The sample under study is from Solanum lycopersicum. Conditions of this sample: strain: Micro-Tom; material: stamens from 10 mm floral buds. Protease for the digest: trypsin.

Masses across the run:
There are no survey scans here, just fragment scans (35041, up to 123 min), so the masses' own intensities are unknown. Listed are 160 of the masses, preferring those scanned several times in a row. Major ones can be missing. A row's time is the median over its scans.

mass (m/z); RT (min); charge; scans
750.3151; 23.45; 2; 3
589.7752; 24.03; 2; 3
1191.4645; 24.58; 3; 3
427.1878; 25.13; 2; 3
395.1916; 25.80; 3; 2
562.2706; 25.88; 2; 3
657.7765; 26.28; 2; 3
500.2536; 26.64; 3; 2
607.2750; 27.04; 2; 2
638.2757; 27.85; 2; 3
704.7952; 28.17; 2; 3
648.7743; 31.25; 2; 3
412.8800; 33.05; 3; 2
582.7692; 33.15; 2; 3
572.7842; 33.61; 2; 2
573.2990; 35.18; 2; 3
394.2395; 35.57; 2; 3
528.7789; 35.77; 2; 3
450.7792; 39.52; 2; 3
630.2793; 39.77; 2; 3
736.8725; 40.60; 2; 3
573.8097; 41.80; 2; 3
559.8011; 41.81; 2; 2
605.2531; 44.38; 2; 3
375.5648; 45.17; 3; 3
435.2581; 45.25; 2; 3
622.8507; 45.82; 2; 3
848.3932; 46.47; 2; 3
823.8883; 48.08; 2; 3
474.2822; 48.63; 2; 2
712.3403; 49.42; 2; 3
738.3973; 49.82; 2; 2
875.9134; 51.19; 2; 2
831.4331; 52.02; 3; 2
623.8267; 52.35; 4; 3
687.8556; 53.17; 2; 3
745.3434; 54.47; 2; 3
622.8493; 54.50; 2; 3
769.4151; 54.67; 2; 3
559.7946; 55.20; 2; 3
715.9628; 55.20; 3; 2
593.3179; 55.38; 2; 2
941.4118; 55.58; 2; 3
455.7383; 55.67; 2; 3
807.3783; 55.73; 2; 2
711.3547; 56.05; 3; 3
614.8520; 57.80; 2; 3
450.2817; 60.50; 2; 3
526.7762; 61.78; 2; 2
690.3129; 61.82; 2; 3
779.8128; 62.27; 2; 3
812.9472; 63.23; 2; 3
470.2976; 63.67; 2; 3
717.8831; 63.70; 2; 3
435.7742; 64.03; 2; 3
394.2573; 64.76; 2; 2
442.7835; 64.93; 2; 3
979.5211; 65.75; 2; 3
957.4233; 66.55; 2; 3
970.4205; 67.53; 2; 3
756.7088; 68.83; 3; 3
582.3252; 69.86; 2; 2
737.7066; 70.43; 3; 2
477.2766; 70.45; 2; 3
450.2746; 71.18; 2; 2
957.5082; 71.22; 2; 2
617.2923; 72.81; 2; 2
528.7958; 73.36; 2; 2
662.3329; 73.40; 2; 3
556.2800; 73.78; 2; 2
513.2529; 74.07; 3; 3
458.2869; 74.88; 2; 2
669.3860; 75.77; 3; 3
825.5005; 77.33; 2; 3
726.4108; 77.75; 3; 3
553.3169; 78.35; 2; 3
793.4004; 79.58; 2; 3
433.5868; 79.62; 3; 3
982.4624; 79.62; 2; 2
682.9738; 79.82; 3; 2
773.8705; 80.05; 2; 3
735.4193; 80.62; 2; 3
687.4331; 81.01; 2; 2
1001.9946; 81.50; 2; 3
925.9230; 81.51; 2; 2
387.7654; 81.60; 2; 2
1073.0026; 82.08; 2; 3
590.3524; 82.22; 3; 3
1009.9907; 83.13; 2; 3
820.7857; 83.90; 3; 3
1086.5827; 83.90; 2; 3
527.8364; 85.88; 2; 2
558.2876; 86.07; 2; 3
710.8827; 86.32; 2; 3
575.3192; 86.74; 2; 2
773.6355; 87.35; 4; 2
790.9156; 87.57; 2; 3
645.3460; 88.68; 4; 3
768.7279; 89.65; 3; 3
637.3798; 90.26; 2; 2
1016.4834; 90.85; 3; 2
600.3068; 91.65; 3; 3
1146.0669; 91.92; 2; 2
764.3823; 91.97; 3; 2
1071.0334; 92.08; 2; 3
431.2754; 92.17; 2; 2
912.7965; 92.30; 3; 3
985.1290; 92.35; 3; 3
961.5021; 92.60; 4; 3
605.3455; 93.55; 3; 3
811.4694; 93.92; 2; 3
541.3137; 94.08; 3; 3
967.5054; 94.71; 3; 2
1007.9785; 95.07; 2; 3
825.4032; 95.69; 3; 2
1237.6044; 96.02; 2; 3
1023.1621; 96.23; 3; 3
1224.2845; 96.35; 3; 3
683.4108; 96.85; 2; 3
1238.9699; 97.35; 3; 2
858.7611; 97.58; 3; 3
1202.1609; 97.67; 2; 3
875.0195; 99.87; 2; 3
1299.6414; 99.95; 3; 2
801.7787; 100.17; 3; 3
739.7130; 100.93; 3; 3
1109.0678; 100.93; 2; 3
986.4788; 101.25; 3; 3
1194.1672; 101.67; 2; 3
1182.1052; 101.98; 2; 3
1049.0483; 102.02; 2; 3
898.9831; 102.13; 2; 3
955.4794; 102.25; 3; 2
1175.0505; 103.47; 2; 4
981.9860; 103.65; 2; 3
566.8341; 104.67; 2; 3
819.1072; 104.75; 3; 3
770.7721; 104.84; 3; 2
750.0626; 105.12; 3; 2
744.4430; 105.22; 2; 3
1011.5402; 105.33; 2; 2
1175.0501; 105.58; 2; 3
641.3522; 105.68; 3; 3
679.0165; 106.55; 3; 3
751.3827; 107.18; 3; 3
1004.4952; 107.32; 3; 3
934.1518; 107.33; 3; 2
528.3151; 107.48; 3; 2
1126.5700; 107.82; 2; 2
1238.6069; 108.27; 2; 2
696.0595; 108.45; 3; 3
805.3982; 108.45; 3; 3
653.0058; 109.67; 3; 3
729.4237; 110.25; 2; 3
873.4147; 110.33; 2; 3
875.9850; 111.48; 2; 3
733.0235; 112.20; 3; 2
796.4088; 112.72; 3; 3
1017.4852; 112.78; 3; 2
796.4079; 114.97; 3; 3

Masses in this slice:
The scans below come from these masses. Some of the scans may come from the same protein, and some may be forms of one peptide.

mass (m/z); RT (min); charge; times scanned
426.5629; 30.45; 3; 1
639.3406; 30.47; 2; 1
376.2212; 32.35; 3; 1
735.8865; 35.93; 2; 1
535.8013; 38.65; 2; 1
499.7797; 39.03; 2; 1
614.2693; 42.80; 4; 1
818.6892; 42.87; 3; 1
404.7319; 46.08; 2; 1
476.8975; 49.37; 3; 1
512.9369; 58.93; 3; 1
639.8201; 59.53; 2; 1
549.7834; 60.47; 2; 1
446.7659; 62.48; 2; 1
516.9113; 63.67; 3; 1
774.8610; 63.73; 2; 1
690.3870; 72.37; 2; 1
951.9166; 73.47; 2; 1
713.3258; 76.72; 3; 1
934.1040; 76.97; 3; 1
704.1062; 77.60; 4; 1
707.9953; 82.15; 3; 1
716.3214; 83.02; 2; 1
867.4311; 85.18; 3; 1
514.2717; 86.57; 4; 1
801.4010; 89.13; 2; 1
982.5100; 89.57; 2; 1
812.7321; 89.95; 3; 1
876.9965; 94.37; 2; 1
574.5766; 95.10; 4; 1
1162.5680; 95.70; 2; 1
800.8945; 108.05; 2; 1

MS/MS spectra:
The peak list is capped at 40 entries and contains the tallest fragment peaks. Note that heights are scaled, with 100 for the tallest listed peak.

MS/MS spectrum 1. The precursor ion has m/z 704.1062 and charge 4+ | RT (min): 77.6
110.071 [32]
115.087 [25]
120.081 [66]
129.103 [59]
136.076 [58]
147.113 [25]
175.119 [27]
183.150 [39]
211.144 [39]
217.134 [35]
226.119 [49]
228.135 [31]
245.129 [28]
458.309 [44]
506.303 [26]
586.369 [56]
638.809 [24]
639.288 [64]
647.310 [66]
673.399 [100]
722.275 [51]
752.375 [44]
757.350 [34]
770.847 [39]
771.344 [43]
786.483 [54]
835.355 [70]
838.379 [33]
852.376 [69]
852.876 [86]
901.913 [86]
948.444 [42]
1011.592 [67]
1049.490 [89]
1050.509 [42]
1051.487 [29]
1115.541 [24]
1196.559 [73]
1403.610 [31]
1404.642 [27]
Fragment ions: y1 +R 175.119; y4 +AIV 458.309; y5 +Q 586.369; y6 +S 673.399; y7 +L 786.483; y9 +PQ 1011.592; y9(2+) 506.303; b5 639.288; b6 +I 752.375; b13 1403.610; b14(2+) +H 770.847; b15(2+) +Y 852.376; b16(2+) +V 901.913; int. PQ 226.119; H immonium 110.071; F immonium 120.081; Y immonium 136.076; b14(2+) 13C 771.344; b15(2+) 13C 852.876
Interpretation: GRDFYISGESYAGHYVPQLSQAIVR - strong, 90%
Source protein: Carboxypeptidase (A0A3Q7H2W6)

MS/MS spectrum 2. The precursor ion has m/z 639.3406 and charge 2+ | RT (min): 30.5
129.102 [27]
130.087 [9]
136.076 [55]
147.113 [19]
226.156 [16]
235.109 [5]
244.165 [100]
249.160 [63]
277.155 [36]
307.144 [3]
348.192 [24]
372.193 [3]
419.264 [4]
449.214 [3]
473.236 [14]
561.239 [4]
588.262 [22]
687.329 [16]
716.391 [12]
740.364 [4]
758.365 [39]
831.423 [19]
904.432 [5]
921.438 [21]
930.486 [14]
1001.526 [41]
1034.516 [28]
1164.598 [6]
Fragment ions: y1 +K 147.113; y2 +P 244.165; y6 716.391; y7 +D 831.423; y8 +V 930.486; y9 +A 1001.526; y10 +Y 1164.598; b2 +IY 277.155; b3 +A 348.192; b9 1034.516; y1-H2O 129.102; y1-NH3 130.087; y2-H2O 226.156; a2 249.160; int. YA 235.109; int. DTQK 473.236; Y immonium 136.076
Interpretation: IYAVDTQKDPK - very strong, 99%
Source protein: Methanethiol oxidase (LOC101249583, A0A3Q7I9V2)

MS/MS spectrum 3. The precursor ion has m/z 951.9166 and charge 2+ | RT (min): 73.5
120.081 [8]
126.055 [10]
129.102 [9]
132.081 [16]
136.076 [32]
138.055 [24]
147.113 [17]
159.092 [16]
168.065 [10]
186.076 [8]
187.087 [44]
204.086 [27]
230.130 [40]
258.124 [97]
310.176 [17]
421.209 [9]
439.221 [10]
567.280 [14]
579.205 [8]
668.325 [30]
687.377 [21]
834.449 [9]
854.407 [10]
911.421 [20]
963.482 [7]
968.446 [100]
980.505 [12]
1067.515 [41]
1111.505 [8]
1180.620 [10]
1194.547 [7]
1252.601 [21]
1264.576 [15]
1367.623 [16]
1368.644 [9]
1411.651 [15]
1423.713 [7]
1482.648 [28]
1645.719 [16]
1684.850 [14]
Fragment ions: y1 +K 147.113; y2 +Y 310.176; y3 +E 439.221; y4 +Q 567.280; y5 +T 668.325; y6 +W 854.407; y7 +G 911.421; y8 +G 968.446; y9 +V 1067.515; y11 +GQ 1252.601; y12 +D 1367.623; y13 +D 1482.648; y14 +Y 1645.719; b2 +AW 258.124; y1-H2O 129.102; y3-H2O 421.209; a2 230.130; Y immonium 136.076; W immonium 159.092
Interpretation: AWYDDGQVGGWTQEYK - very strong, 99%
Source protein: Carboxypeptidase (A0A3Q7H2W6)

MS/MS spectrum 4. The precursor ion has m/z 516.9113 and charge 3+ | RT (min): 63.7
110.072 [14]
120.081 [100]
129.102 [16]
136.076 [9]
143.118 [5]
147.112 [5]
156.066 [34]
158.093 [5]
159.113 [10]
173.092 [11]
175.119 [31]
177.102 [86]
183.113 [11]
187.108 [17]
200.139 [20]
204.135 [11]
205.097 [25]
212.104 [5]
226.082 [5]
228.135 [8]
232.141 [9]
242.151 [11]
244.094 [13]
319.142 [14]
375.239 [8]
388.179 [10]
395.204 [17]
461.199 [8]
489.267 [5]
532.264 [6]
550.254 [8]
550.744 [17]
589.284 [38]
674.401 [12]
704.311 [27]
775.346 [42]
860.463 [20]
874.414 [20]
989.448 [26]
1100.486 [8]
Fragment ions: y1 +R 175.119; y2 +G 232.141; y3 +Y 395.204; y4 +H 532.264; y5 +G 589.284; y6 +D 704.311; y7 +A 775.346; y7(2+) 388.179; y8 +V 874.414; y9 +D 989.448; b2 +GF 205.097; b3 +N 319.142; y1-NH3 158.093; y10-NH3 1100.486; y10-H2O(2+) 550.254; y10-NH3(2+) 550.744; a2 177.102; int. NL-CO 200.139; int. NL 228.135; int. LQ 242.151; int. QD 244.094; H immonium 110.072; F immonium 120.081; Y immonium 136.076
Interpretation: GFNLQDVADGHYGR - very strong, 99%
Source protein: Methanethiol oxidase (LOC101249583, A0A3Q7I9V2)

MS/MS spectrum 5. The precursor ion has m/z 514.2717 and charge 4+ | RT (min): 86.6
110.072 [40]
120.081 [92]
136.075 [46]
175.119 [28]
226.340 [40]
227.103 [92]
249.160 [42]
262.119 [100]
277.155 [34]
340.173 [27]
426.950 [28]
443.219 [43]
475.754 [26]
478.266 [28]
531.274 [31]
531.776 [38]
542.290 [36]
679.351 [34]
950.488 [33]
Fragment ions: y1 +R 175.119; y3 +HM 443.219; y4 +V 542.290; y5 +H 679.351; y5(2+) 340.173; y8 +SAL 950.488; y8(2+) 475.754; b2 +IY 277.155; y9-NH3(2+) 531.274; a2 249.160; int. PE 227.103; int. FN 262.119; H immonium 110.072; F immonium 120.081; Y immonium 136.075; y9-NH3(2+) 13C 531.776
Interpretation: IYFNLPEVQSALHVHMR - strong, 90%
Source protein: Carboxypeptidase (A0A3Q7H2W6)

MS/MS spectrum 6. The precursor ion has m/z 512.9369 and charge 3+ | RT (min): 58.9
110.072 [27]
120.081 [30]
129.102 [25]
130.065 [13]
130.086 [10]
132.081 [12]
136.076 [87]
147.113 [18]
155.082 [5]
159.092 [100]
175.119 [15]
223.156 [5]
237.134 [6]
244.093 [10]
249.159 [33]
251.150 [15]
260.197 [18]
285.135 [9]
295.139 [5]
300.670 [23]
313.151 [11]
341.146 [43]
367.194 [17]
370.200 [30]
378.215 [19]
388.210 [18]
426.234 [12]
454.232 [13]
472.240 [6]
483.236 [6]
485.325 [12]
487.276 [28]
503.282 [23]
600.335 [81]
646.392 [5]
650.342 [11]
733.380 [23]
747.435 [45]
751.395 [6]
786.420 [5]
Fragment ions: y1 +K 147.113; y2 +L 260.197; y5 +GGE 503.282; y6 +P 600.335; y6(2+) 300.670; y7 +W 786.420; b2 +HL 251.150; b3 +H 388.210; b4 +V 487.276; b5 +Y 650.342; b6 +T 751.395; y1-H2O 129.102; y1-NH3 130.086; b3-H2O 370.200; b6-H2O 733.380; b6-H2O(2+) 367.194; a2 223.156; int. PG 155.082; int. HV 237.134; int. GGE 244.093; int. PGGE 341.146; int. PGGEL 454.232; H immonium 110.072; Y immonium 136.076; W immonium 159.092
Interpretation: HLHVYTWPGGELK - very strong, 99%
Source protein: Methanethiol oxidase (LOC101249583, A0A3Q7I9V2)

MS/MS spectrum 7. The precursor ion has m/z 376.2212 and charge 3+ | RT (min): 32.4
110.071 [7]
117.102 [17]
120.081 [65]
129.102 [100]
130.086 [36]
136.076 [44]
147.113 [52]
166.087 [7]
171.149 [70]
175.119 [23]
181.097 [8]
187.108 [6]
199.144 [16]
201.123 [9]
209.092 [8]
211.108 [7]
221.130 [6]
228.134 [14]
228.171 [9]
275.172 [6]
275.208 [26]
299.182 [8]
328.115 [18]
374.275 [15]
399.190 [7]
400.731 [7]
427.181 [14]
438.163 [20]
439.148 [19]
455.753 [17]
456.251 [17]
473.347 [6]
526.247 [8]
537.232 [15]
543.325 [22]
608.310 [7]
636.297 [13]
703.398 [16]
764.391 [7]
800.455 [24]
Fragment ions: y1 +K 147.113; y2 +K 275.208; y3 +V 374.275; y4 +V 473.347; y6 +DD 703.398; y7 +P 800.455; y7(2+) 400.731; b2 +VV 199.144; y1-H2O 129.102; y1-NH3 130.086; y8-H2O(2+) 455.753; y8-NH3(2+) 456.251; b6-H2O 636.297; a2 171.149; int. PDD 328.115; int. PDDV 427.181
Interpretation: VVQPDDVVKK - very strong, 99%
Source protein: Methanethiol oxidase (LOC101249583, A0A3Q7I9V2)

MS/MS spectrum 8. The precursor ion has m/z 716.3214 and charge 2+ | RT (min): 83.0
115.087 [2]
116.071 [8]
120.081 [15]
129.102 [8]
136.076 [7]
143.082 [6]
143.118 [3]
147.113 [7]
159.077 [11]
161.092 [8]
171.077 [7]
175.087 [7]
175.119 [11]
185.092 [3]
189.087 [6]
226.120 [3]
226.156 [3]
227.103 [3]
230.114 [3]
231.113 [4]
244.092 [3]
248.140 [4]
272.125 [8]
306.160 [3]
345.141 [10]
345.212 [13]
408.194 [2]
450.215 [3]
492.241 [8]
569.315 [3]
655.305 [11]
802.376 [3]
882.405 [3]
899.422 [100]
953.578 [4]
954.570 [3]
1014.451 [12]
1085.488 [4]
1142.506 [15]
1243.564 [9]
Fragment ions: y1 +R 175.119; y2 +M 306.160; y3 +W 492.241; y4 +Y 655.305; y5 +F 802.376; y6 +P 899.422; y6(2+) 450.215; y7 +D 1014.451; y8 +A 1085.488; y9 +G 1142.506; y10 +T 1243.564; b2 +ST 189.087; y6-NH3 882.405; b2-H2O 171.077; b3-H2O 272.125; a2 161.092; int. TG 159.077; int. TGA 230.114; int. GAD 244.092; int. TGAD 345.141; int. PFY 408.194; F immonium 120.081; Y immonium 136.076
Interpretation: STTGADPFYWMR - very strong, 99%
Source protein: Translocon Sec61/SecY plug domain-containing protein (LOC101245021, A0A3Q7FPI2)

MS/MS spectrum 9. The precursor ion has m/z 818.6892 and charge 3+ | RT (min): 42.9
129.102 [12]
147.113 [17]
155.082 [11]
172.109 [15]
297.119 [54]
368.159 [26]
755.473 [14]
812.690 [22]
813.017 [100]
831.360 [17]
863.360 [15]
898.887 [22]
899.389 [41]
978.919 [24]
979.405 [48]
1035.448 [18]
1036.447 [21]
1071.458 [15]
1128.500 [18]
Fragment ions: y1 +K 147.113; y7 863.360; y14(2+) 898.887; y15(2+) +C(cam) 978.919; y16(2+) +L 1035.448; y1-H2O 129.102; b3-NH3 297.119; b4-NH3 368.159; a2 172.109; parent-H2O(3+) 812.690; parent-NH3(3+) 813.017; y14(2+) 13C 899.389
Interpretation: QANALC(cam)HDQSYFRPSEQC(cam)DK - strong, 90%
Source protein: Carboxypeptidase (A0A3Q7H2W6)

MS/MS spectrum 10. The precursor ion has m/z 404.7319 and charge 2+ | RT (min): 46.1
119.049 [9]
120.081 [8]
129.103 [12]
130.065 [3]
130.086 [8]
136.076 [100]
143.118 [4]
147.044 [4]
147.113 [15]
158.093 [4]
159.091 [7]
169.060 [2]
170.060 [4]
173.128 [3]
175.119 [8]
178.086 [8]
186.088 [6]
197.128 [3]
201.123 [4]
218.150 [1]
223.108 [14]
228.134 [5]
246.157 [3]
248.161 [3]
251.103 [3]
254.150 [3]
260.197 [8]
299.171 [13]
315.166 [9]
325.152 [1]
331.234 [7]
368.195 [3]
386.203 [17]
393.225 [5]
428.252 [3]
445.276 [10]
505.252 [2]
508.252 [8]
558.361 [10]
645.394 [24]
Fragment ions: y1 +K 147.113; y2 +L 260.197; y3 +A 331.234; y4 +N 445.276; y5 +I 558.361; y6 +S 645.394; b2 +YS 251.103; y1-H2O 129.103; y1-NH3 130.086; y4-NH3 428.252; a2 223.108; int. NA-CO 158.093; int. SI-CO 173.128; int. NA 186.088; int. SI 201.123; int. IN 228.134; int. INA 299.171; int. SIN 315.166; int. SINA 386.203; Y immonium 136.076
Interpretation: YSINALK - very strong, 99%
Source protein: Carboxypeptidase (A0A3Q7H2W6)

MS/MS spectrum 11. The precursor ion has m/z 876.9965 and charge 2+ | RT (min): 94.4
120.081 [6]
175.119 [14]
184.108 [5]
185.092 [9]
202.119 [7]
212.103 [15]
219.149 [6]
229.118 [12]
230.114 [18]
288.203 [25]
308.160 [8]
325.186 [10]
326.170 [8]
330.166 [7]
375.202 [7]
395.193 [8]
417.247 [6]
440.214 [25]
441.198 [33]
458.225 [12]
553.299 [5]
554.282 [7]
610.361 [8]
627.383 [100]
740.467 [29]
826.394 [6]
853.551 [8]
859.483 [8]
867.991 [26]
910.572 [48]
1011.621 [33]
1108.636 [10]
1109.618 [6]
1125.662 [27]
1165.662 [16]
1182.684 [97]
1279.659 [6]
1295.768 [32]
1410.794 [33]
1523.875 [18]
Fragment ions: y1 +R 175.119; y2 +I 288.203; y3 +E 417.247; y5 +PL 627.383; y6 +L 740.467; y7 +L 853.551; y8 +G 910.572; y9 +T 1011.621; y10 +N 1125.662; y11 +G 1182.684; y12 +L 1295.768; y13 +D 1410.794; y14 +L 1523.875; b2 +QT 230.114; b4 +LD 458.225; y5-NH3 610.361; y10-NH3 1108.636; y11-NH3 1165.662; b2-H2O 212.103; b3-H2O 325.186; b3-NH3 326.170; b4-H2O 440.214; b4-NH3 441.198; b5-H2O 553.299; b5-NH3 554.282; b8-NH3 826.394; a2 202.119; parent-H2O(2+) 867.991; int. LD 229.118; int. TLD 330.166
Interpretation: QTLDLGNTGLLPLEIR - very strong, 99%
Source protein: Methanethiol oxidase (LOC101249583, A0A3Q7I9V2)

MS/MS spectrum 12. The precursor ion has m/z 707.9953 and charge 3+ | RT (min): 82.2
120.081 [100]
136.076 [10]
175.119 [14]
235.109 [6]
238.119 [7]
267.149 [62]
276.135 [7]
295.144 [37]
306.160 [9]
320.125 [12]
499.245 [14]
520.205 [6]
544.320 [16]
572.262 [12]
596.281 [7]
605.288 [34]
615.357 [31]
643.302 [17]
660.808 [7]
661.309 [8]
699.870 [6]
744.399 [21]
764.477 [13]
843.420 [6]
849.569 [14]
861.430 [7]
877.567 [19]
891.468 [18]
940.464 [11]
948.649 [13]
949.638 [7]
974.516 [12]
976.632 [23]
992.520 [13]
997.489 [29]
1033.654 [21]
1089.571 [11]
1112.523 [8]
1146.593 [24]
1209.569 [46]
Fragment ions: y1 +R 175.119; y2 +M 306.160; y4 +HE 572.262; y5 +A 643.302; y7 +SL 843.420; y8 +P 940.464; y9 +G 997.489; y9(2+) 499.245; y10 +D 1112.523; y11 +P 1209.569; y11(2+) 605.288; b2 +FF 295.144; y11-H2O(2+) 596.281; y12-H2O(2+) 660.808; a2 267.149; int. FGA 276.135; int. DFG 320.125; F immonium 120.081; y12-H2O(2+) 13C 661.309
Interpretation: FFVDFGAEPDGPSLAHEMR - very strong, 99%
Source protein: Methanethiol oxidase (LOC101249583, A0A3Q7I9V2)
Probable second peptide in the scan: LLLRPGNLVGPTFEAGAQLR/3 at m/z 708.07, with y5 544.320; y6 615.357; y7 744.399; b7 764.477; b8 877.567; y8 891.468; b9 976.632; y9 992.520; b10 1033.654; y10 1089.571; y11 1146.593

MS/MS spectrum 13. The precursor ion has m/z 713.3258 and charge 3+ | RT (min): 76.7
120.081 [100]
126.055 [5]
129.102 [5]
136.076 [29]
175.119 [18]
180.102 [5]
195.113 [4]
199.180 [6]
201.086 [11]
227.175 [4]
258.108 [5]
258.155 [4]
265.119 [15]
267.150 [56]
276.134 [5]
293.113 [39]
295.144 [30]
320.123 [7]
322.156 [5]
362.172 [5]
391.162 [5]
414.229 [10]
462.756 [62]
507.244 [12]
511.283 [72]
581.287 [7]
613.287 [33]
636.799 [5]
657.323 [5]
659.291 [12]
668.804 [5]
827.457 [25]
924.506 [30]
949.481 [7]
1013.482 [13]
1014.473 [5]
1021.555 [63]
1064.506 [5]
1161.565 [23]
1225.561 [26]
Compared with scan 12, the neutral mass is about 15.99 Da heavier. Recurring here: scan 12's b2 and y1. Shifted by that mass, divided by the ion's charge: scan 12's y2 to 322.156, y5 to 659.291, y9 to 1013.482, y9(2+) to 507.244, y11 to 1225.561.
Fragment ions: y1 +R 175.119; y2 +M(ox) 322.156; y5 +AHE 659.291; y9 1013.482; y9(2+) 507.244; y11 +PD 1225.561; y11(2+) 613.287; b2 +FF 295.144; y2-CH4SO 258.155; y9-CH4SO 949.481; y10-CH4SO 1064.506; y11-CH4SO 1161.565; y11-CH4SO(2+) 581.287; y12-H2O(2+) 668.804; a2 267.150; int. GAE 258.108; int. FGA 276.134; int. DFG 320.123; int. FVD 362.172; int. DFGA 391.162; F immonium 120.081
Interpretation: FFVDFGAEPDGPSLAHEM(ox)R - strong, 90%
Source protein: Methanethiol oxidase (LOC101249583, A0A3Q7I9V2)

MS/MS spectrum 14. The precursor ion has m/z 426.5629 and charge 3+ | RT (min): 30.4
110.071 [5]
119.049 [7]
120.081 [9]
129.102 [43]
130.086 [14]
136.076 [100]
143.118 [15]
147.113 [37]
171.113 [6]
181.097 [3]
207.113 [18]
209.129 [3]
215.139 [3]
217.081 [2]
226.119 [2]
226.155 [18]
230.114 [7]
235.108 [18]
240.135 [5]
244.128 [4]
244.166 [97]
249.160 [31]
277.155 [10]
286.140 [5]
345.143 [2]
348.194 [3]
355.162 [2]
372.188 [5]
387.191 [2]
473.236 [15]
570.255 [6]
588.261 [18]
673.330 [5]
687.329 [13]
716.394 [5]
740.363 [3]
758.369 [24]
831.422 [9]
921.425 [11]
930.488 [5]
The same neutral mass as scan 2, in a different charge state and at about the same time. Shared peaks include scan 2's b2, b3, y1, y2, y6, y7 and y8.
Fragment ions: y1 +K 147.113; y2 +P 244.166; y6 716.394; y7 +D 831.422; y8 +V 930.488; b2 +IY 277.155; b3 +A 348.194; y1-H2O 129.102; y1-NH3 130.086; y2-H2O 226.155; a2 249.160; int. AV-CO 143.118; int. AV 171.113; int. YA-CO 207.113; int. DT 217.081; int. TQ 230.114; int. YA 235.108; int. KD 244.128; int. AVD 286.140; int. DTQ 345.143; int. QKD 372.188; int. AVDT 387.191; int. DTQK 473.236; Y immonium 136.076
Interpretation: IYAVDTQKDPK - very strong, 99%
Source protein: Methanethiol oxidase (LOC101249583, A0A3Q7I9V2)

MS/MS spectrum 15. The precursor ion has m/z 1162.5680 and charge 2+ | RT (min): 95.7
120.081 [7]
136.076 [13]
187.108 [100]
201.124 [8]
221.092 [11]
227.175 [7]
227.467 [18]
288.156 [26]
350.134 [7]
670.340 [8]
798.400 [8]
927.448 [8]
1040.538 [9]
Fragment ions: y2 +PA 187.108; y3 +T 288.156; b2 +IL 227.175; b7 798.400; b8 +E 927.448; b9 +I 1040.538; int. SI 201.124; F immonium 120.081; Y immonium 136.076
Interpretation: ILEQANEEIGNIDSYSIFTPA - strong, 90%
Source protein: Carboxypeptidase (A0A3Q7H2W6)

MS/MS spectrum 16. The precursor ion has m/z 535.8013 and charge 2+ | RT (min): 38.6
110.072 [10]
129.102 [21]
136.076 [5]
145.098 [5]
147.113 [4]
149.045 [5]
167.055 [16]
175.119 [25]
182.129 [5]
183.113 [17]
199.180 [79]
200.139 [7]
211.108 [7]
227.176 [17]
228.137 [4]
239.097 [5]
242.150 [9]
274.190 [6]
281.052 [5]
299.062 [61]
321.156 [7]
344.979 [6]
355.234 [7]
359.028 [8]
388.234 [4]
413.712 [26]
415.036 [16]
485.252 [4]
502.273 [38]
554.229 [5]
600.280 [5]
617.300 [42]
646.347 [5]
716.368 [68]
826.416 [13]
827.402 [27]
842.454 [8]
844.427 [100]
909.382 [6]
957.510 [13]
Fragment ions: y1 +R 175.119; y2 +V 274.190; y3 +N 388.234; y4 +N 502.273; y5 +D 617.300; y6 +V 716.368; y7 +Q 844.427; y8 +I 957.510; b2 +II 227.176; b3 +Q 355.234; y7-H2O 826.416; y7-NH3 827.402; y7-H2O(2+) 413.712; a2 199.180; int. IQ 242.150
Interpretation: IIQVDNNVR - very strong, 99%
Source protein: Translocon Sec61/SecY plug domain-containing protein (LOC101245021, A0A3Q7FPI2)

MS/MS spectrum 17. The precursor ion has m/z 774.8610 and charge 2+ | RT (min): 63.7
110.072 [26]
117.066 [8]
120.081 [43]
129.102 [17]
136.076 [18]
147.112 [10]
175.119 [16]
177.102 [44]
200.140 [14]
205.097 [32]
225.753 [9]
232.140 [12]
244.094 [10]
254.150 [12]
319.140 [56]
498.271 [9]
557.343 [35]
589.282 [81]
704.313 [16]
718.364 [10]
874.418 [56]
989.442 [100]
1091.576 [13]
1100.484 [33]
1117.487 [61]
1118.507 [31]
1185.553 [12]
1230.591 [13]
The same neutral mass as scan 4, in a different charge state and at about the same time. The peaks in common include that scan's b2, b3, y1, y2, y5, y6, y8 and y9.
Fragment ions: y1 +R 175.119; y2 +G 232.140; y5 +GHY 589.282; y6 +D 704.313; y8 +VA 874.418; y9 +D 989.442; y11 +LQ 1230.591; b2 +GF 205.097; b3 +N 319.140; y10-NH3 1100.484; a2 177.102; int. QD 244.094; H immonium 110.072; F immonium 120.081; Y immonium 136.076
Interpretation: GFNLQDVADGHYGR - very strong, 99%
Source protein: Methanethiol oxidase (LOC101249583, A0A3Q7I9V2)

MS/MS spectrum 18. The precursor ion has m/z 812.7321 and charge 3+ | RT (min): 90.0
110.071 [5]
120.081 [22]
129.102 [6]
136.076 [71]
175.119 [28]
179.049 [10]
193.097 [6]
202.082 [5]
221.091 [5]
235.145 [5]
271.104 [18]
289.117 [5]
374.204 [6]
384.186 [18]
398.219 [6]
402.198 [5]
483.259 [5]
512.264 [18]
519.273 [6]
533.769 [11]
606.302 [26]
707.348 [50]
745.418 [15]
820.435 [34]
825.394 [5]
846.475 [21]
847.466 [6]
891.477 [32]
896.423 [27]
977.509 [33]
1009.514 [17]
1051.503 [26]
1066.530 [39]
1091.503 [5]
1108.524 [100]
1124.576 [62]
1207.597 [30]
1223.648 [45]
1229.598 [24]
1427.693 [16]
Fragment ions: y1 +R 175.119; y4 +NMV 519.273; y5 +S 606.302; y6 +T 707.348; y7 +L 820.435; y8 +A 891.477; y9 +C(cam) 1051.503; y10 +G 1108.524; y11 +V 1207.597; y13 +GY 1427.693; b3 +FLH 398.219; b4 +N 512.264; b7 +PSE 825.394; b8 +A 896.423; b9 +I 1009.514; b10 +G 1066.530; b10(2+) 533.769; b11 +Y 1229.598; y10-NH3 1091.503; int. GY-CO 193.097; int. SN 202.082; int. GY 221.091; H immonium 110.071; F immonium 120.081; Y immonium 136.076
Interpretation: FLHNPSEAIGYVGC(cam)ALTSNMVR - very strong, 99%
Source protein: Methanethiol oxidase (LOC101249583, A0A3Q7I9V2)

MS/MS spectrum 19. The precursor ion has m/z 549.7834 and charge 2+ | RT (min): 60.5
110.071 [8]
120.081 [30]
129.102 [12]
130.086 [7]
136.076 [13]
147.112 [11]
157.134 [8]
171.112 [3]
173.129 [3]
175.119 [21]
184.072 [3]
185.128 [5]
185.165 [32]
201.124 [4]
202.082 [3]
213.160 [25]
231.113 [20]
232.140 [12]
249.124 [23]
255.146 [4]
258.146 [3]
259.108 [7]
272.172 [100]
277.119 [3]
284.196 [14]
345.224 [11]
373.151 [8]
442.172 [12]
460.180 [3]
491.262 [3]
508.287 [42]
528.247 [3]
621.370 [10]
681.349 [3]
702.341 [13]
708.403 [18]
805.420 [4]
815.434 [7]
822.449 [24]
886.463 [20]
Fragment ions: -
Interpretation: unidentified

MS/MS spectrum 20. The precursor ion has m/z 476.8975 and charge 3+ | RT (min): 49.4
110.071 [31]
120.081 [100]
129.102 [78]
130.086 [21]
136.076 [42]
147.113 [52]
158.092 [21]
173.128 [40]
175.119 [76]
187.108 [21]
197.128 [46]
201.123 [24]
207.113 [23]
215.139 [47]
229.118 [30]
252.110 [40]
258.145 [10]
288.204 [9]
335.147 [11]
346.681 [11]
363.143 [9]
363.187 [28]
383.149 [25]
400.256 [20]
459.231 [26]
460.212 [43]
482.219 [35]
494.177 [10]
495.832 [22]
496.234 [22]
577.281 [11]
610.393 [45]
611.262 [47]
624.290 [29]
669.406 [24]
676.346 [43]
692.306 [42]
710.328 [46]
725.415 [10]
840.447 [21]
Fragment ions: y1 +K 147.113; y3 +SE 363.187; y5 +VD 577.281; y6 +D 692.306; b3 +GGH 252.110; b4 +M 383.149; b5 +L 496.234; b6 +Q 624.290; y1-H2O 129.102; y1-NH3 130.086; y2-H2O 258.145; H immonium 110.071
Interpretation: GGHMLQIDVDSEK - very strong, 99%
Source protein: Methanethiol oxidase (LOC101249583, A0A3Q7I9V2)

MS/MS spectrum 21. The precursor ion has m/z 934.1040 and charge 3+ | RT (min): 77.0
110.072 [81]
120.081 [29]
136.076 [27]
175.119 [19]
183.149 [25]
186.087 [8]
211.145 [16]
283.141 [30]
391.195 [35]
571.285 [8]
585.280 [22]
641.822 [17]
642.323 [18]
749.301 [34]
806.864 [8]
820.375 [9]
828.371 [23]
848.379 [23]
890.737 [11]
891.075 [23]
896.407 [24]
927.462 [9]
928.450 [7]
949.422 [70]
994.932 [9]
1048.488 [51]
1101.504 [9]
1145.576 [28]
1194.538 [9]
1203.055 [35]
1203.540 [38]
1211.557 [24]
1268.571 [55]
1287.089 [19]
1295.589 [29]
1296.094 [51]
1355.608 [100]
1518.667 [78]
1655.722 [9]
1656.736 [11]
Fragment ions: y1 +R 175.119; y3 +SE 391.195; y6 +NED 749.301; y7 +V 848.379; y8 +T 949.422; y9 +V 1048.488; y10 +Y 1211.557; y11 +G 1268.571; y12 +S 1355.608; y13 +Y 1518.667; y14 +H 1655.722; y14(2+) 828.371; y21(2+) 1203.055; y23(2+) +GQ 1295.589; y24(3+) +P 896.407; b2 +LP 211.145; b9 927.462; b11 +FA 1145.576; b12(2+) +H 641.822; y10-NH3 1194.538; y23-NH3(2+) 1287.089; a2 183.149; int. GQ 186.087; int. PGQ 283.141; H immonium 110.072; F immonium 120.081; Y immonium 136.076; b12(2+) 13C 642.323; y23(2+) 13C 1296.094; y14 13C 1656.736
Interpretation: LPGQGFNVNFAHYSGYVTVNEDSER - very strong, 99%
Source protein: Carboxypeptidase (A0A3Q7H2W6)

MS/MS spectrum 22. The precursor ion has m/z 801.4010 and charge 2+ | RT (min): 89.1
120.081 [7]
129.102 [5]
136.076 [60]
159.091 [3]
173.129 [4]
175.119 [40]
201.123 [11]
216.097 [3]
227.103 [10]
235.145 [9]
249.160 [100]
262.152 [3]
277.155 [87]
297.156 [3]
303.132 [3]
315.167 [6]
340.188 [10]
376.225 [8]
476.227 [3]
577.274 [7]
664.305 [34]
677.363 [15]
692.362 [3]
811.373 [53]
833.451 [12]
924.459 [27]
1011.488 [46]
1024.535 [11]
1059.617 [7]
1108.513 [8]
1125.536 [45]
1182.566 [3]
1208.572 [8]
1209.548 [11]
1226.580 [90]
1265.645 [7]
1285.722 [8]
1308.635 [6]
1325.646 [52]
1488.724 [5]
Fragment ions: y1 +R 175.119; y3 +WD 476.227; y4 +T 577.274; y5 +S 664.305; y6 +F 811.373; y7 +L 924.459; y8 +S 1011.488; y9 +N 1125.536; y10 +T 1226.580; y11 +V 1325.646; y12 +Y 1488.724; b2 +LY 277.155; b3 +V 376.225; y9-NH3 1108.513; y10-H2O 1208.572; y10-NH3 1209.548; y11-NH3 1308.635; a2 249.160; int. VT-CO 173.129; int. VT 201.123; int. TN 216.097; int. VTN-H2O 297.156; int. TNS 303.132; int. VTN 315.167; F immonium 120.081; Y immonium 136.076; W immonium 159.091
Interpretation: LYVTNSLFSTWDR - very strong, 99%
Source protein: Methanethiol oxidase (LOC101249583, A0A3Q7I9V2)
Probable second peptide in the scan: MWPELIGVPAQYAK/2 at m/z 801.92, with y6 677.363; y8 833.451; y10 1059.617; y12 1285.722

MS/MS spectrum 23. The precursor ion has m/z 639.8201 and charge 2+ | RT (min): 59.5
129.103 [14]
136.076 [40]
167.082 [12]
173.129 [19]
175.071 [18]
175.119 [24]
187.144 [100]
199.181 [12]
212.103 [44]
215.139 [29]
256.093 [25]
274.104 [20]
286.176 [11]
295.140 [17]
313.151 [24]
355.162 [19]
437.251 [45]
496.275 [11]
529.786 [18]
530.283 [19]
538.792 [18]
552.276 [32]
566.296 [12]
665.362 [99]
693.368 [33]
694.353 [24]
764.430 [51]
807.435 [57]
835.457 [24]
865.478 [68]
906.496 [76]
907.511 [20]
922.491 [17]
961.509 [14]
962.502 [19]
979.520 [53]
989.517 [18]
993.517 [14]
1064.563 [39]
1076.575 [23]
Fragment ions: y1 +R 175.119; y3 +VY 437.251; y4 +D 552.276; y5 +L 665.362; y6 +V 764.430; y7 +T 865.478; y8 +N 979.520; y9 +P 1076.575; y9(2+) 538.792; y8-H2O 961.509; y8-NH3 962.502; y9-H2O(2+) 529.786; a2 175.071; int. PN 212.103; int. PNT-H2O 295.140; int. PNT 313.151; Y immonium 136.076; y9-H2O(2+) 13C 530.283
Interpretation: DSPNTVLDVYR - very strong, 99%
Source protein: Carboxypeptidase (A0A3Q7H2W6)
Probable second peptide in the scan: DGTVVLQYEVR/2 at m/z 639.84, with b3 274.104; y4 566.296; y5 694.353; y6 807.435

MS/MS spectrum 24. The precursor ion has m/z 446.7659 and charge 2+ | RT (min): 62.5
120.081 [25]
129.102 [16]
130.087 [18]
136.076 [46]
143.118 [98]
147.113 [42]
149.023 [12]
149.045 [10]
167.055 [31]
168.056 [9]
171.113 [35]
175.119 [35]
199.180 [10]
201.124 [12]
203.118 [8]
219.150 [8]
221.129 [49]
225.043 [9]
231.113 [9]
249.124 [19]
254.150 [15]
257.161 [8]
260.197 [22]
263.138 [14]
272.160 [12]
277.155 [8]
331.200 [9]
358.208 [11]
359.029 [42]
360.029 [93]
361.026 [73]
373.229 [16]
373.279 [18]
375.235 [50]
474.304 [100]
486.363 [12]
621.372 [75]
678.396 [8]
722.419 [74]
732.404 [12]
Fragment ions: y1 +R 175.119; y3 +TV 375.235; y4 +V 474.304; y5 +F 621.372; y6 +T 722.419; b2 +GL 171.113; b3 +T 272.160; y2-NH3 257.161; y3-NH3 358.208; b3-H2O 254.150; a2 143.118; int. VT 201.124; int. TF-CO 221.129; int. TF-H2O 231.113; int. TF 249.124; F immonium 120.081
Interpretation: GLTFVTVR - very strong, 99%
Source protein: Carboxypeptidase (A0A3Q7H2W6)

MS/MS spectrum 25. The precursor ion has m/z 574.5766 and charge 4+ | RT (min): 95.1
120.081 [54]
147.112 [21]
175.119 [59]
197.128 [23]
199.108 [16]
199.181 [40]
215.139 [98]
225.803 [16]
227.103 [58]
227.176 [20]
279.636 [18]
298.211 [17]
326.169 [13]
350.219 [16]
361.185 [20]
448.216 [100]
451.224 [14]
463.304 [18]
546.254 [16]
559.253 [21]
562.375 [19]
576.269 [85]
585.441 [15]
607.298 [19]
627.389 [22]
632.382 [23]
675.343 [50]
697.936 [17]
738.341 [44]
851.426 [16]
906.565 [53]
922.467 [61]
Fragment ions: y1 +R 175.119; y3 +AD 361.185; y4 +S 448.216; y5 +Q 576.269; y6 +V 675.343; y8(2+) +PE 451.224; b3 +VLH 350.219; b4 +L 463.304; b5 +V 562.375; b12(2+) 697.936; y5-NH3 559.253; y5-H2O(2+) 279.636; b11-H2O(2+) 632.382; int. PE-CO 199.108; int. PE 227.103; int. PEV 326.169; F immonium 120.081
Interpretation: VLHLVKPFLSFLPEVQSADR - strong, 90%
Source protein: Translocon Sec61/SecY plug domain-containing protein (LOC101245021, A0A3Q7FPI2)

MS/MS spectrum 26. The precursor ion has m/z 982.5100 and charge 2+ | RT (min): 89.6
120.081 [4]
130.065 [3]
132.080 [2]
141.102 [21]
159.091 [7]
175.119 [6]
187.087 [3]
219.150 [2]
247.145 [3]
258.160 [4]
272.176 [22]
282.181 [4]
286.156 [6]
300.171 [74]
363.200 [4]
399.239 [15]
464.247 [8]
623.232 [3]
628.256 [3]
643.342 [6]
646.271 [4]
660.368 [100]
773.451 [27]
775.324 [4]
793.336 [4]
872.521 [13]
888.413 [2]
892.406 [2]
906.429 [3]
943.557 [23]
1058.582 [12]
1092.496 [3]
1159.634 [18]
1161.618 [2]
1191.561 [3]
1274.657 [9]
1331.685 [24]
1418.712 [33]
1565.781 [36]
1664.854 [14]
Fragment ions: y1 +R 175.119; y3 +ST 363.200; y4 +T 464.247; y6 +PV 660.368; y7 +I 773.451; y8 +V 872.521; y9 +A 943.557; y10 +D 1058.582; y11 +T 1159.634; y12 +D 1274.657; y13 +G 1331.685; y14 +S 1418.712; y15 +F 1565.781; y16 +V 1664.854; b2 +IW 300.171; b3 +V 399.239; b8 906.429; b10 +DA 1092.496; b11 +V 1191.561; y6-NH3 643.342; a2 272.176; int. VF-CO 219.150; int. VF 247.145; int. WV-CO 258.160; int. WV 286.156; F immonium 120.081; W immonium 159.091
Interpretation: IWVFSGDTDAVIPVTSTR - very strong, 99%
Source protein: Carboxypeptidase (A0A3Q7H2W6)

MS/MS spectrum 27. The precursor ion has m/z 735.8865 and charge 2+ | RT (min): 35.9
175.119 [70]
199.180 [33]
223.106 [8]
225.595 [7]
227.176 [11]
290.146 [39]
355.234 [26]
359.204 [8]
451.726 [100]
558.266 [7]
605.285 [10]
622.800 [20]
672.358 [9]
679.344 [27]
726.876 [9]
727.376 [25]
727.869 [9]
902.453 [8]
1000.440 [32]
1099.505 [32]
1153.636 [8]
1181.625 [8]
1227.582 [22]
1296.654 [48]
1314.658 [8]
Relative to scan 16, the neutral mass is about 400.17 Da heavier. Shared peaks include scan 16's b2, b3 and y1.
Fragment ions: y1 +R 175.119; y2 +D 290.146; y7(2+) 451.726; y10(2+) +QVD 622.800; y11(2+) +I 679.344; b2 +II 227.176; b3 +Q 355.234; b10 1181.625; b11 +D 1296.654; y4-NH3 558.266; y8-NH3 1000.440; y9-NH3 1099.505; y10-NH3 1227.582; a2 199.180; a10 1153.636; parent-H2O(2+) 726.876; parent-NH3(2+) 727.376
Interpretation: IIQVDNNVREDR - very strong, 99%
Source protein: Translocon Sec61/SecY plug domain-containing protein (LOC101245021, A0A3Q7FPI2)

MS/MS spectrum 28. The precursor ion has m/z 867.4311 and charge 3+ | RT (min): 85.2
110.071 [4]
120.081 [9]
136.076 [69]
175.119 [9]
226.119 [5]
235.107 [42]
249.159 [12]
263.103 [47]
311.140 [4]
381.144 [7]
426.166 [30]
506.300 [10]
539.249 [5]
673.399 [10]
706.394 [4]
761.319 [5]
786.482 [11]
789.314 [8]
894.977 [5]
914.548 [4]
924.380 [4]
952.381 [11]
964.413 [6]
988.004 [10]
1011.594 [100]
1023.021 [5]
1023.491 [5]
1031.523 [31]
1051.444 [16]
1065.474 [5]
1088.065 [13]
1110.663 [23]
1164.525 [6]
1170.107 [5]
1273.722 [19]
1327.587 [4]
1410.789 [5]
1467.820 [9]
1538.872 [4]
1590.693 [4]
Relative to scan 1, the neutral mass is about 213.12 Da lighter. Recurring here: that scan's y1, y6, y7, y9 and y9(2+). Shifted by that mass: that scan's b5 to 426.166 (b3 here), b6 to 539.249 (b4 here).
Fragment ions: y1 +R 175.119; y6 673.399; y7 +L 786.482; y8 +Q 914.548; y9 +P 1011.594; y9(2+) 506.300; y10 +V 1110.663; y11 +Y 1273.722; y12 +H 1410.789; y13 +G 1467.820; y16(2+) +SYA 894.977; y18(2+) +GE 988.004; y19(2+) +S 1031.523; y20(2+) +I 1088.065; b2 +DF 263.103; b3 +Y 426.166; b4 +I 539.249; a2 235.107; int. PQ 226.119; int. FY 311.140; H immonium 110.071; F immonium 120.081; Y immonium 136.076
Interpretation: DFYISGESYAGHYVPQLSQAIVR - very strong, 99%
Source protein: Carboxypeptidase (A0A3Q7H2W6)

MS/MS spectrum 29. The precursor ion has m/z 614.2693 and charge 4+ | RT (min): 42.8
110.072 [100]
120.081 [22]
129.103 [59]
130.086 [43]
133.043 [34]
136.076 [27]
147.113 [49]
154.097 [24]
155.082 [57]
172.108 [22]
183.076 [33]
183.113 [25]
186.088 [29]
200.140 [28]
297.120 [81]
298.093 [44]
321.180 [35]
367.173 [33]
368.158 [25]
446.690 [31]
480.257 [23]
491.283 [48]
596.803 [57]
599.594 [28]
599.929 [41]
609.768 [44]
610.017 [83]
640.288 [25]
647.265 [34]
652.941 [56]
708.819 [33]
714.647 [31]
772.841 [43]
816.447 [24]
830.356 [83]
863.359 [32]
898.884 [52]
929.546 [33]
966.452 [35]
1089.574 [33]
The same neutral mass as scan 9, at another charge and at about the same time. Recurring here: that scan's y1, y7 and y14(2+).
Fragment ions: y1 +K 147.113; y7 863.359; y11(2+) 708.819; y12(2+) +Q 772.841; y13(2+) +D 830.356; y14(2+) +H 898.884; y14(3+) 599.594; y15(3+) +C(cam) 652.941; y1-H2O 129.103; y1-NH3 130.086; b2-NH3 183.076; b3-NH3 297.120; b4-H2O 367.173; b4-NH3 368.158; b5-H2O 480.257; b6-H2O 640.288; b8-H2O(2+) 446.690; a2 172.108; parent-H2O(4+) 609.768; parent-NH3(4+) 610.017; int. AN 186.088; H immonium 110.072; F immonium 120.081; C(cam) immonium 133.043; Y immonium 136.076; y14(3+) 13C 599.929
Interpretation: QANALC(cam)HDQSYFRPSEQC(cam)DK - strong, 90%
Source protein: Carboxypeptidase (A0A3Q7H2W6)

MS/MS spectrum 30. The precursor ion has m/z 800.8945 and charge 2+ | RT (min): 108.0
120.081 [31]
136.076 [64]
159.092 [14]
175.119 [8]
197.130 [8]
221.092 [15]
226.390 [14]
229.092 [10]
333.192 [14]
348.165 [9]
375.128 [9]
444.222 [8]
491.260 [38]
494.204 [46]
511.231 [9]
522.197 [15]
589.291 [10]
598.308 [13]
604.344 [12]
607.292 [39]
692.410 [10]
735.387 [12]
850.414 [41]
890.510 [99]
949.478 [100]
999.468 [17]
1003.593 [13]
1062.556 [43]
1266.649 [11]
Fragment ions: y2 +WK 333.192; y4 +GT 491.260; y5 +I 604.344; y6 +M 735.387; y7 +D 850.414; y8 +V 949.478; y9 +I 1062.556; b2 +YG 221.092; b4-NH3 375.128; b5-NH3 522.197; int. GGN 229.092; F immonium 120.081; Y immonium 136.076; W immonium 159.092
Interpretation: YGGNFIVDMIGTWK - very strong, 99%
Source protein: Translocon Sec61/SecY plug domain-containing protein (LOC101245021, A0A3Q7FPI2)
Probable second peptide in the scan: TSSSDHLSLALTAIIPTAIGIYR/3 at m/z 800.77, with y1 175.119; y6 692.410; y8 890.510; b10 999.468; y9 1003.593

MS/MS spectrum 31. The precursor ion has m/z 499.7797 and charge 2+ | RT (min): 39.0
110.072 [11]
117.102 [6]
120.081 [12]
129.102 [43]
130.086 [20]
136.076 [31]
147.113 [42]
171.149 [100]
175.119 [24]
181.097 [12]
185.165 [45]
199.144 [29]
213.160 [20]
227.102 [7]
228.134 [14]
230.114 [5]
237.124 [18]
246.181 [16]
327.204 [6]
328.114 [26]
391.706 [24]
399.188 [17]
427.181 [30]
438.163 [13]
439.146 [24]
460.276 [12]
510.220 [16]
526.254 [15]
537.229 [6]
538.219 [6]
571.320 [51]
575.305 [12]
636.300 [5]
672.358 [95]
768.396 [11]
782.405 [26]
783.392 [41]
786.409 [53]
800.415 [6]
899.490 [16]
Compared with scan 7, this peptide measures about 128.10 Da lighter. The peaks in common include that scan's b2 and y1. Shifted by that mass: scan 7's y3 to 246.181 (y2 here), y6 to 575.305 (y5 here), y7 to 672.358 (y6 here).
Fragment ions: y1 +K 147.113; y2 +V 246.181; y4 +DV 460.276; y5 +D 575.305; y6 +P 672.358; y7 +Q 800.415; y8 +V 899.490; b2 +VV 199.144; b3 +Q 327.204; y1-H2O 129.102; y1-NH3 130.086; y7-H2O 782.405; y7-NH3 783.392; y7-H2O(2+) 391.706; b6-H2O 636.300; a2 171.149; int. VQ 228.134; int. PDD 328.114; int. PDDV 427.181; int. PDDVV 526.254
Interpretation: VVQPDDVVK - very strong, 99%
Source protein: Methanethiol oxidase (LOC101249583, A0A3Q7I9V2)

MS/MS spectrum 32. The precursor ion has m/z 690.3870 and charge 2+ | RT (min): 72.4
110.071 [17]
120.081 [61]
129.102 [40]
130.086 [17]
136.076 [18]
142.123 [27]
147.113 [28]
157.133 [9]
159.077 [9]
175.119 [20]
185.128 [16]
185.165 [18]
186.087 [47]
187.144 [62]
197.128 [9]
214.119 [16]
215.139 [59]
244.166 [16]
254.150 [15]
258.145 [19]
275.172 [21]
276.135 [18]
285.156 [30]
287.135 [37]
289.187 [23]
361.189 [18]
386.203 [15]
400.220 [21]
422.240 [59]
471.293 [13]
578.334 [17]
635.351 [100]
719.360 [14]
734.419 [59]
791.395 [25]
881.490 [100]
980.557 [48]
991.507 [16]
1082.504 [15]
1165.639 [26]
Fragment ions: y1 +K 147.113; y2 +Q 275.172; y3 +F 422.240; y5 +GV 578.334; y6 +G 635.351; y7 +V 734.419; y8 +F 881.490; y9 +V 980.557; y11 +GQ 1165.639; b2 +LT 215.139; b4 +GQ 400.220; y1-H2O 129.102; y1-NH3 130.086; y2-NH3 258.145; b2-H2O 197.128; b3-H2O 254.150; a2 187.144; a3 244.166; int. TG 159.077; int. GQ 186.087; int. VGG 214.119; int. FQ 276.135; int. GQV 285.156; int. TGQ 287.135; int. FVGG 361.189; int. TGQV 386.203; F immonium 120.081
Interpretation: LTGQVFVGGVFQK - very strong, 99%
Source protein: Methanethiol oxidase (LOC101249583, A0A3Q7I9V2)

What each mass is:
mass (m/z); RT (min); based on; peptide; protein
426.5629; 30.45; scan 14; IYAVDTQKDPK; Methanethiol oxidase (A0A3Q7I9V2)
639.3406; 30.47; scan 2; IYAVDTQKDPK; Methanethiol oxidase (A0A3Q7I9V2)
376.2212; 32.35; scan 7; VVQPDDVVKK; Methanethiol oxidase (A0A3Q7I9V2)
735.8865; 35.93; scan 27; IIQVDNNVREDR; Translocon Sec61/SecY plug domain-containing protein (A0A3Q7FPI2)
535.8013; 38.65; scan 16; IIQVDNNVR; Translocon Sec61/SecY plug domain-containing protein (A0A3Q7FPI2)
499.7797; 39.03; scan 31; VVQPDDVVK; Methanethiol oxidase (A0A3Q7I9V2)
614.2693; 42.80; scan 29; QANALC(cam)HDQSYFRPSEQC(cam)DK; Carboxypeptidase (A0A3Q7H2W6)
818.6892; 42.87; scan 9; QANALC(cam)HDQSYFRPSEQC(cam)DK; Carboxypeptidase (A0A3Q7H2W6)
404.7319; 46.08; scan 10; YSINALK; Carboxypeptidase (A0A3Q7H2W6)
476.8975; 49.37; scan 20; GGHMLQIDVDSEK; Methanethiol oxidase (A0A3Q7I9V2)
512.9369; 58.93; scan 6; HLHVYTWPGGELK; Methanethiol oxidase (A0A3Q7I9V2)
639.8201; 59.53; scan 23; DSPNTVLDVYR; Carboxypeptidase (A0A3Q7H2W6)
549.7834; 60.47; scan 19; no label; -
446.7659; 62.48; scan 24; GLTFVTVR; Carboxypeptidase (A0A3Q7H2W6)
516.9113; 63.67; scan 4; GFNLQDVADGHYGR; Methanethiol oxidase (A0A3Q7I9V2)
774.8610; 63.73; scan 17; GFNLQDVADGHYGR; Methanethiol oxidase (A0A3Q7I9V2)
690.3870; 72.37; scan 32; LTGQVFVGGVFQK; Methanethiol oxidase (A0A3Q7I9V2)
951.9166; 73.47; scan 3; AWYDDGQVGGWTQEYK; Carboxypeptidase (A0A3Q7H2W6)
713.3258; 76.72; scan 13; FFVDFGAEPDGPSLAHEM(ox)R; Methanethiol oxidase (A0A3Q7I9V2)
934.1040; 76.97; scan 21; LPGQGFNVNFAHYSGYVTVNEDSER; Carboxypeptidase (A0A3Q7H2W6)
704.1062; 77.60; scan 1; GRDFYISGESYAGHYVPQLSQAIVR; Carboxypeptidase (A0A3Q7H2W6)
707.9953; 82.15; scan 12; FFVDFGAEPDGPSLAHEMR; Methanethiol oxidase (A0A3Q7I9V2)
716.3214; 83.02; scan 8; STTGADPFYWMR; Translocon Sec61/SecY plug domain-containing protein (A0A3Q7FPI2)
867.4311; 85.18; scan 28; DFYISGESYAGHYVPQLSQAIVR; Carboxypeptidase (A0A3Q7H2W6)
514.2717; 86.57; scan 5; IYFNLPEVQSALHVHMR; Carboxypeptidase (A0A3Q7H2W6)
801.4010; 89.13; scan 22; LYVTNSLFSTWDR; Methanethiol oxidase (A0A3Q7I9V2)
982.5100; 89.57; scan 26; IWVFSGDTDAVIPVTSTR; Carboxypeptidase (A0A3Q7H2W6)
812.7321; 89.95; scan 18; FLHNPSEAIGYVGC(cam)ALTSNMVR; Methanethiol oxidase (A0A3Q7I9V2)
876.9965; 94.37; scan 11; QTLDLGNTGLLPLEIR; Methanethiol oxidase (A0A3Q7I9V2)
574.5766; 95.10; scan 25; VLHLVKPFLSFLPEVQSADR; Translocon Sec61/SecY plug domain-containing protein (A0A3Q7FPI2)
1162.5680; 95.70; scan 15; ILEQANEEIGNIDSYSIFTPA; Carboxypeptidase (A0A3Q7H2W6)
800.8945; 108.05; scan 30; YGGNFIVDMIGTWK; Translocon Sec61/SecY plug domain-containing protein (A0A3Q7FPI2)

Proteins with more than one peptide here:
- Scans 1, 3, 5, 9, 10, 15, 21, 23, 24, 26, 28 and 29: 11 peptides of Carboxypeptidase (A0A3Q7H2W6). These scans cover residues 36-60, 172-196, 244-284, 319-335, 354-364, 373-397 and 406-429 of its 465 residues.
- Scans 2, 4, 6, 7, 11, 12, 13, 14, 17, 18, 20, 22, 31 and 32: 11 peptides of Methanethiol oxidase (LOC101249583, A0A3Q7I9V2). These scans cover residues 120-130, 137-146, 229-293, 362-374, 416-428, 438-450 and 459-477 of its 489 residues.
- Scans 8, 16, 25, 27 and 30: 5 peptides of Translocon Sec61/SecY plug domain-containing protein (LOC101245021, A0A3Q7FPI2). These scans cover residues 7-26, 57-68, 101-112 and 315-328 of its 475 residues.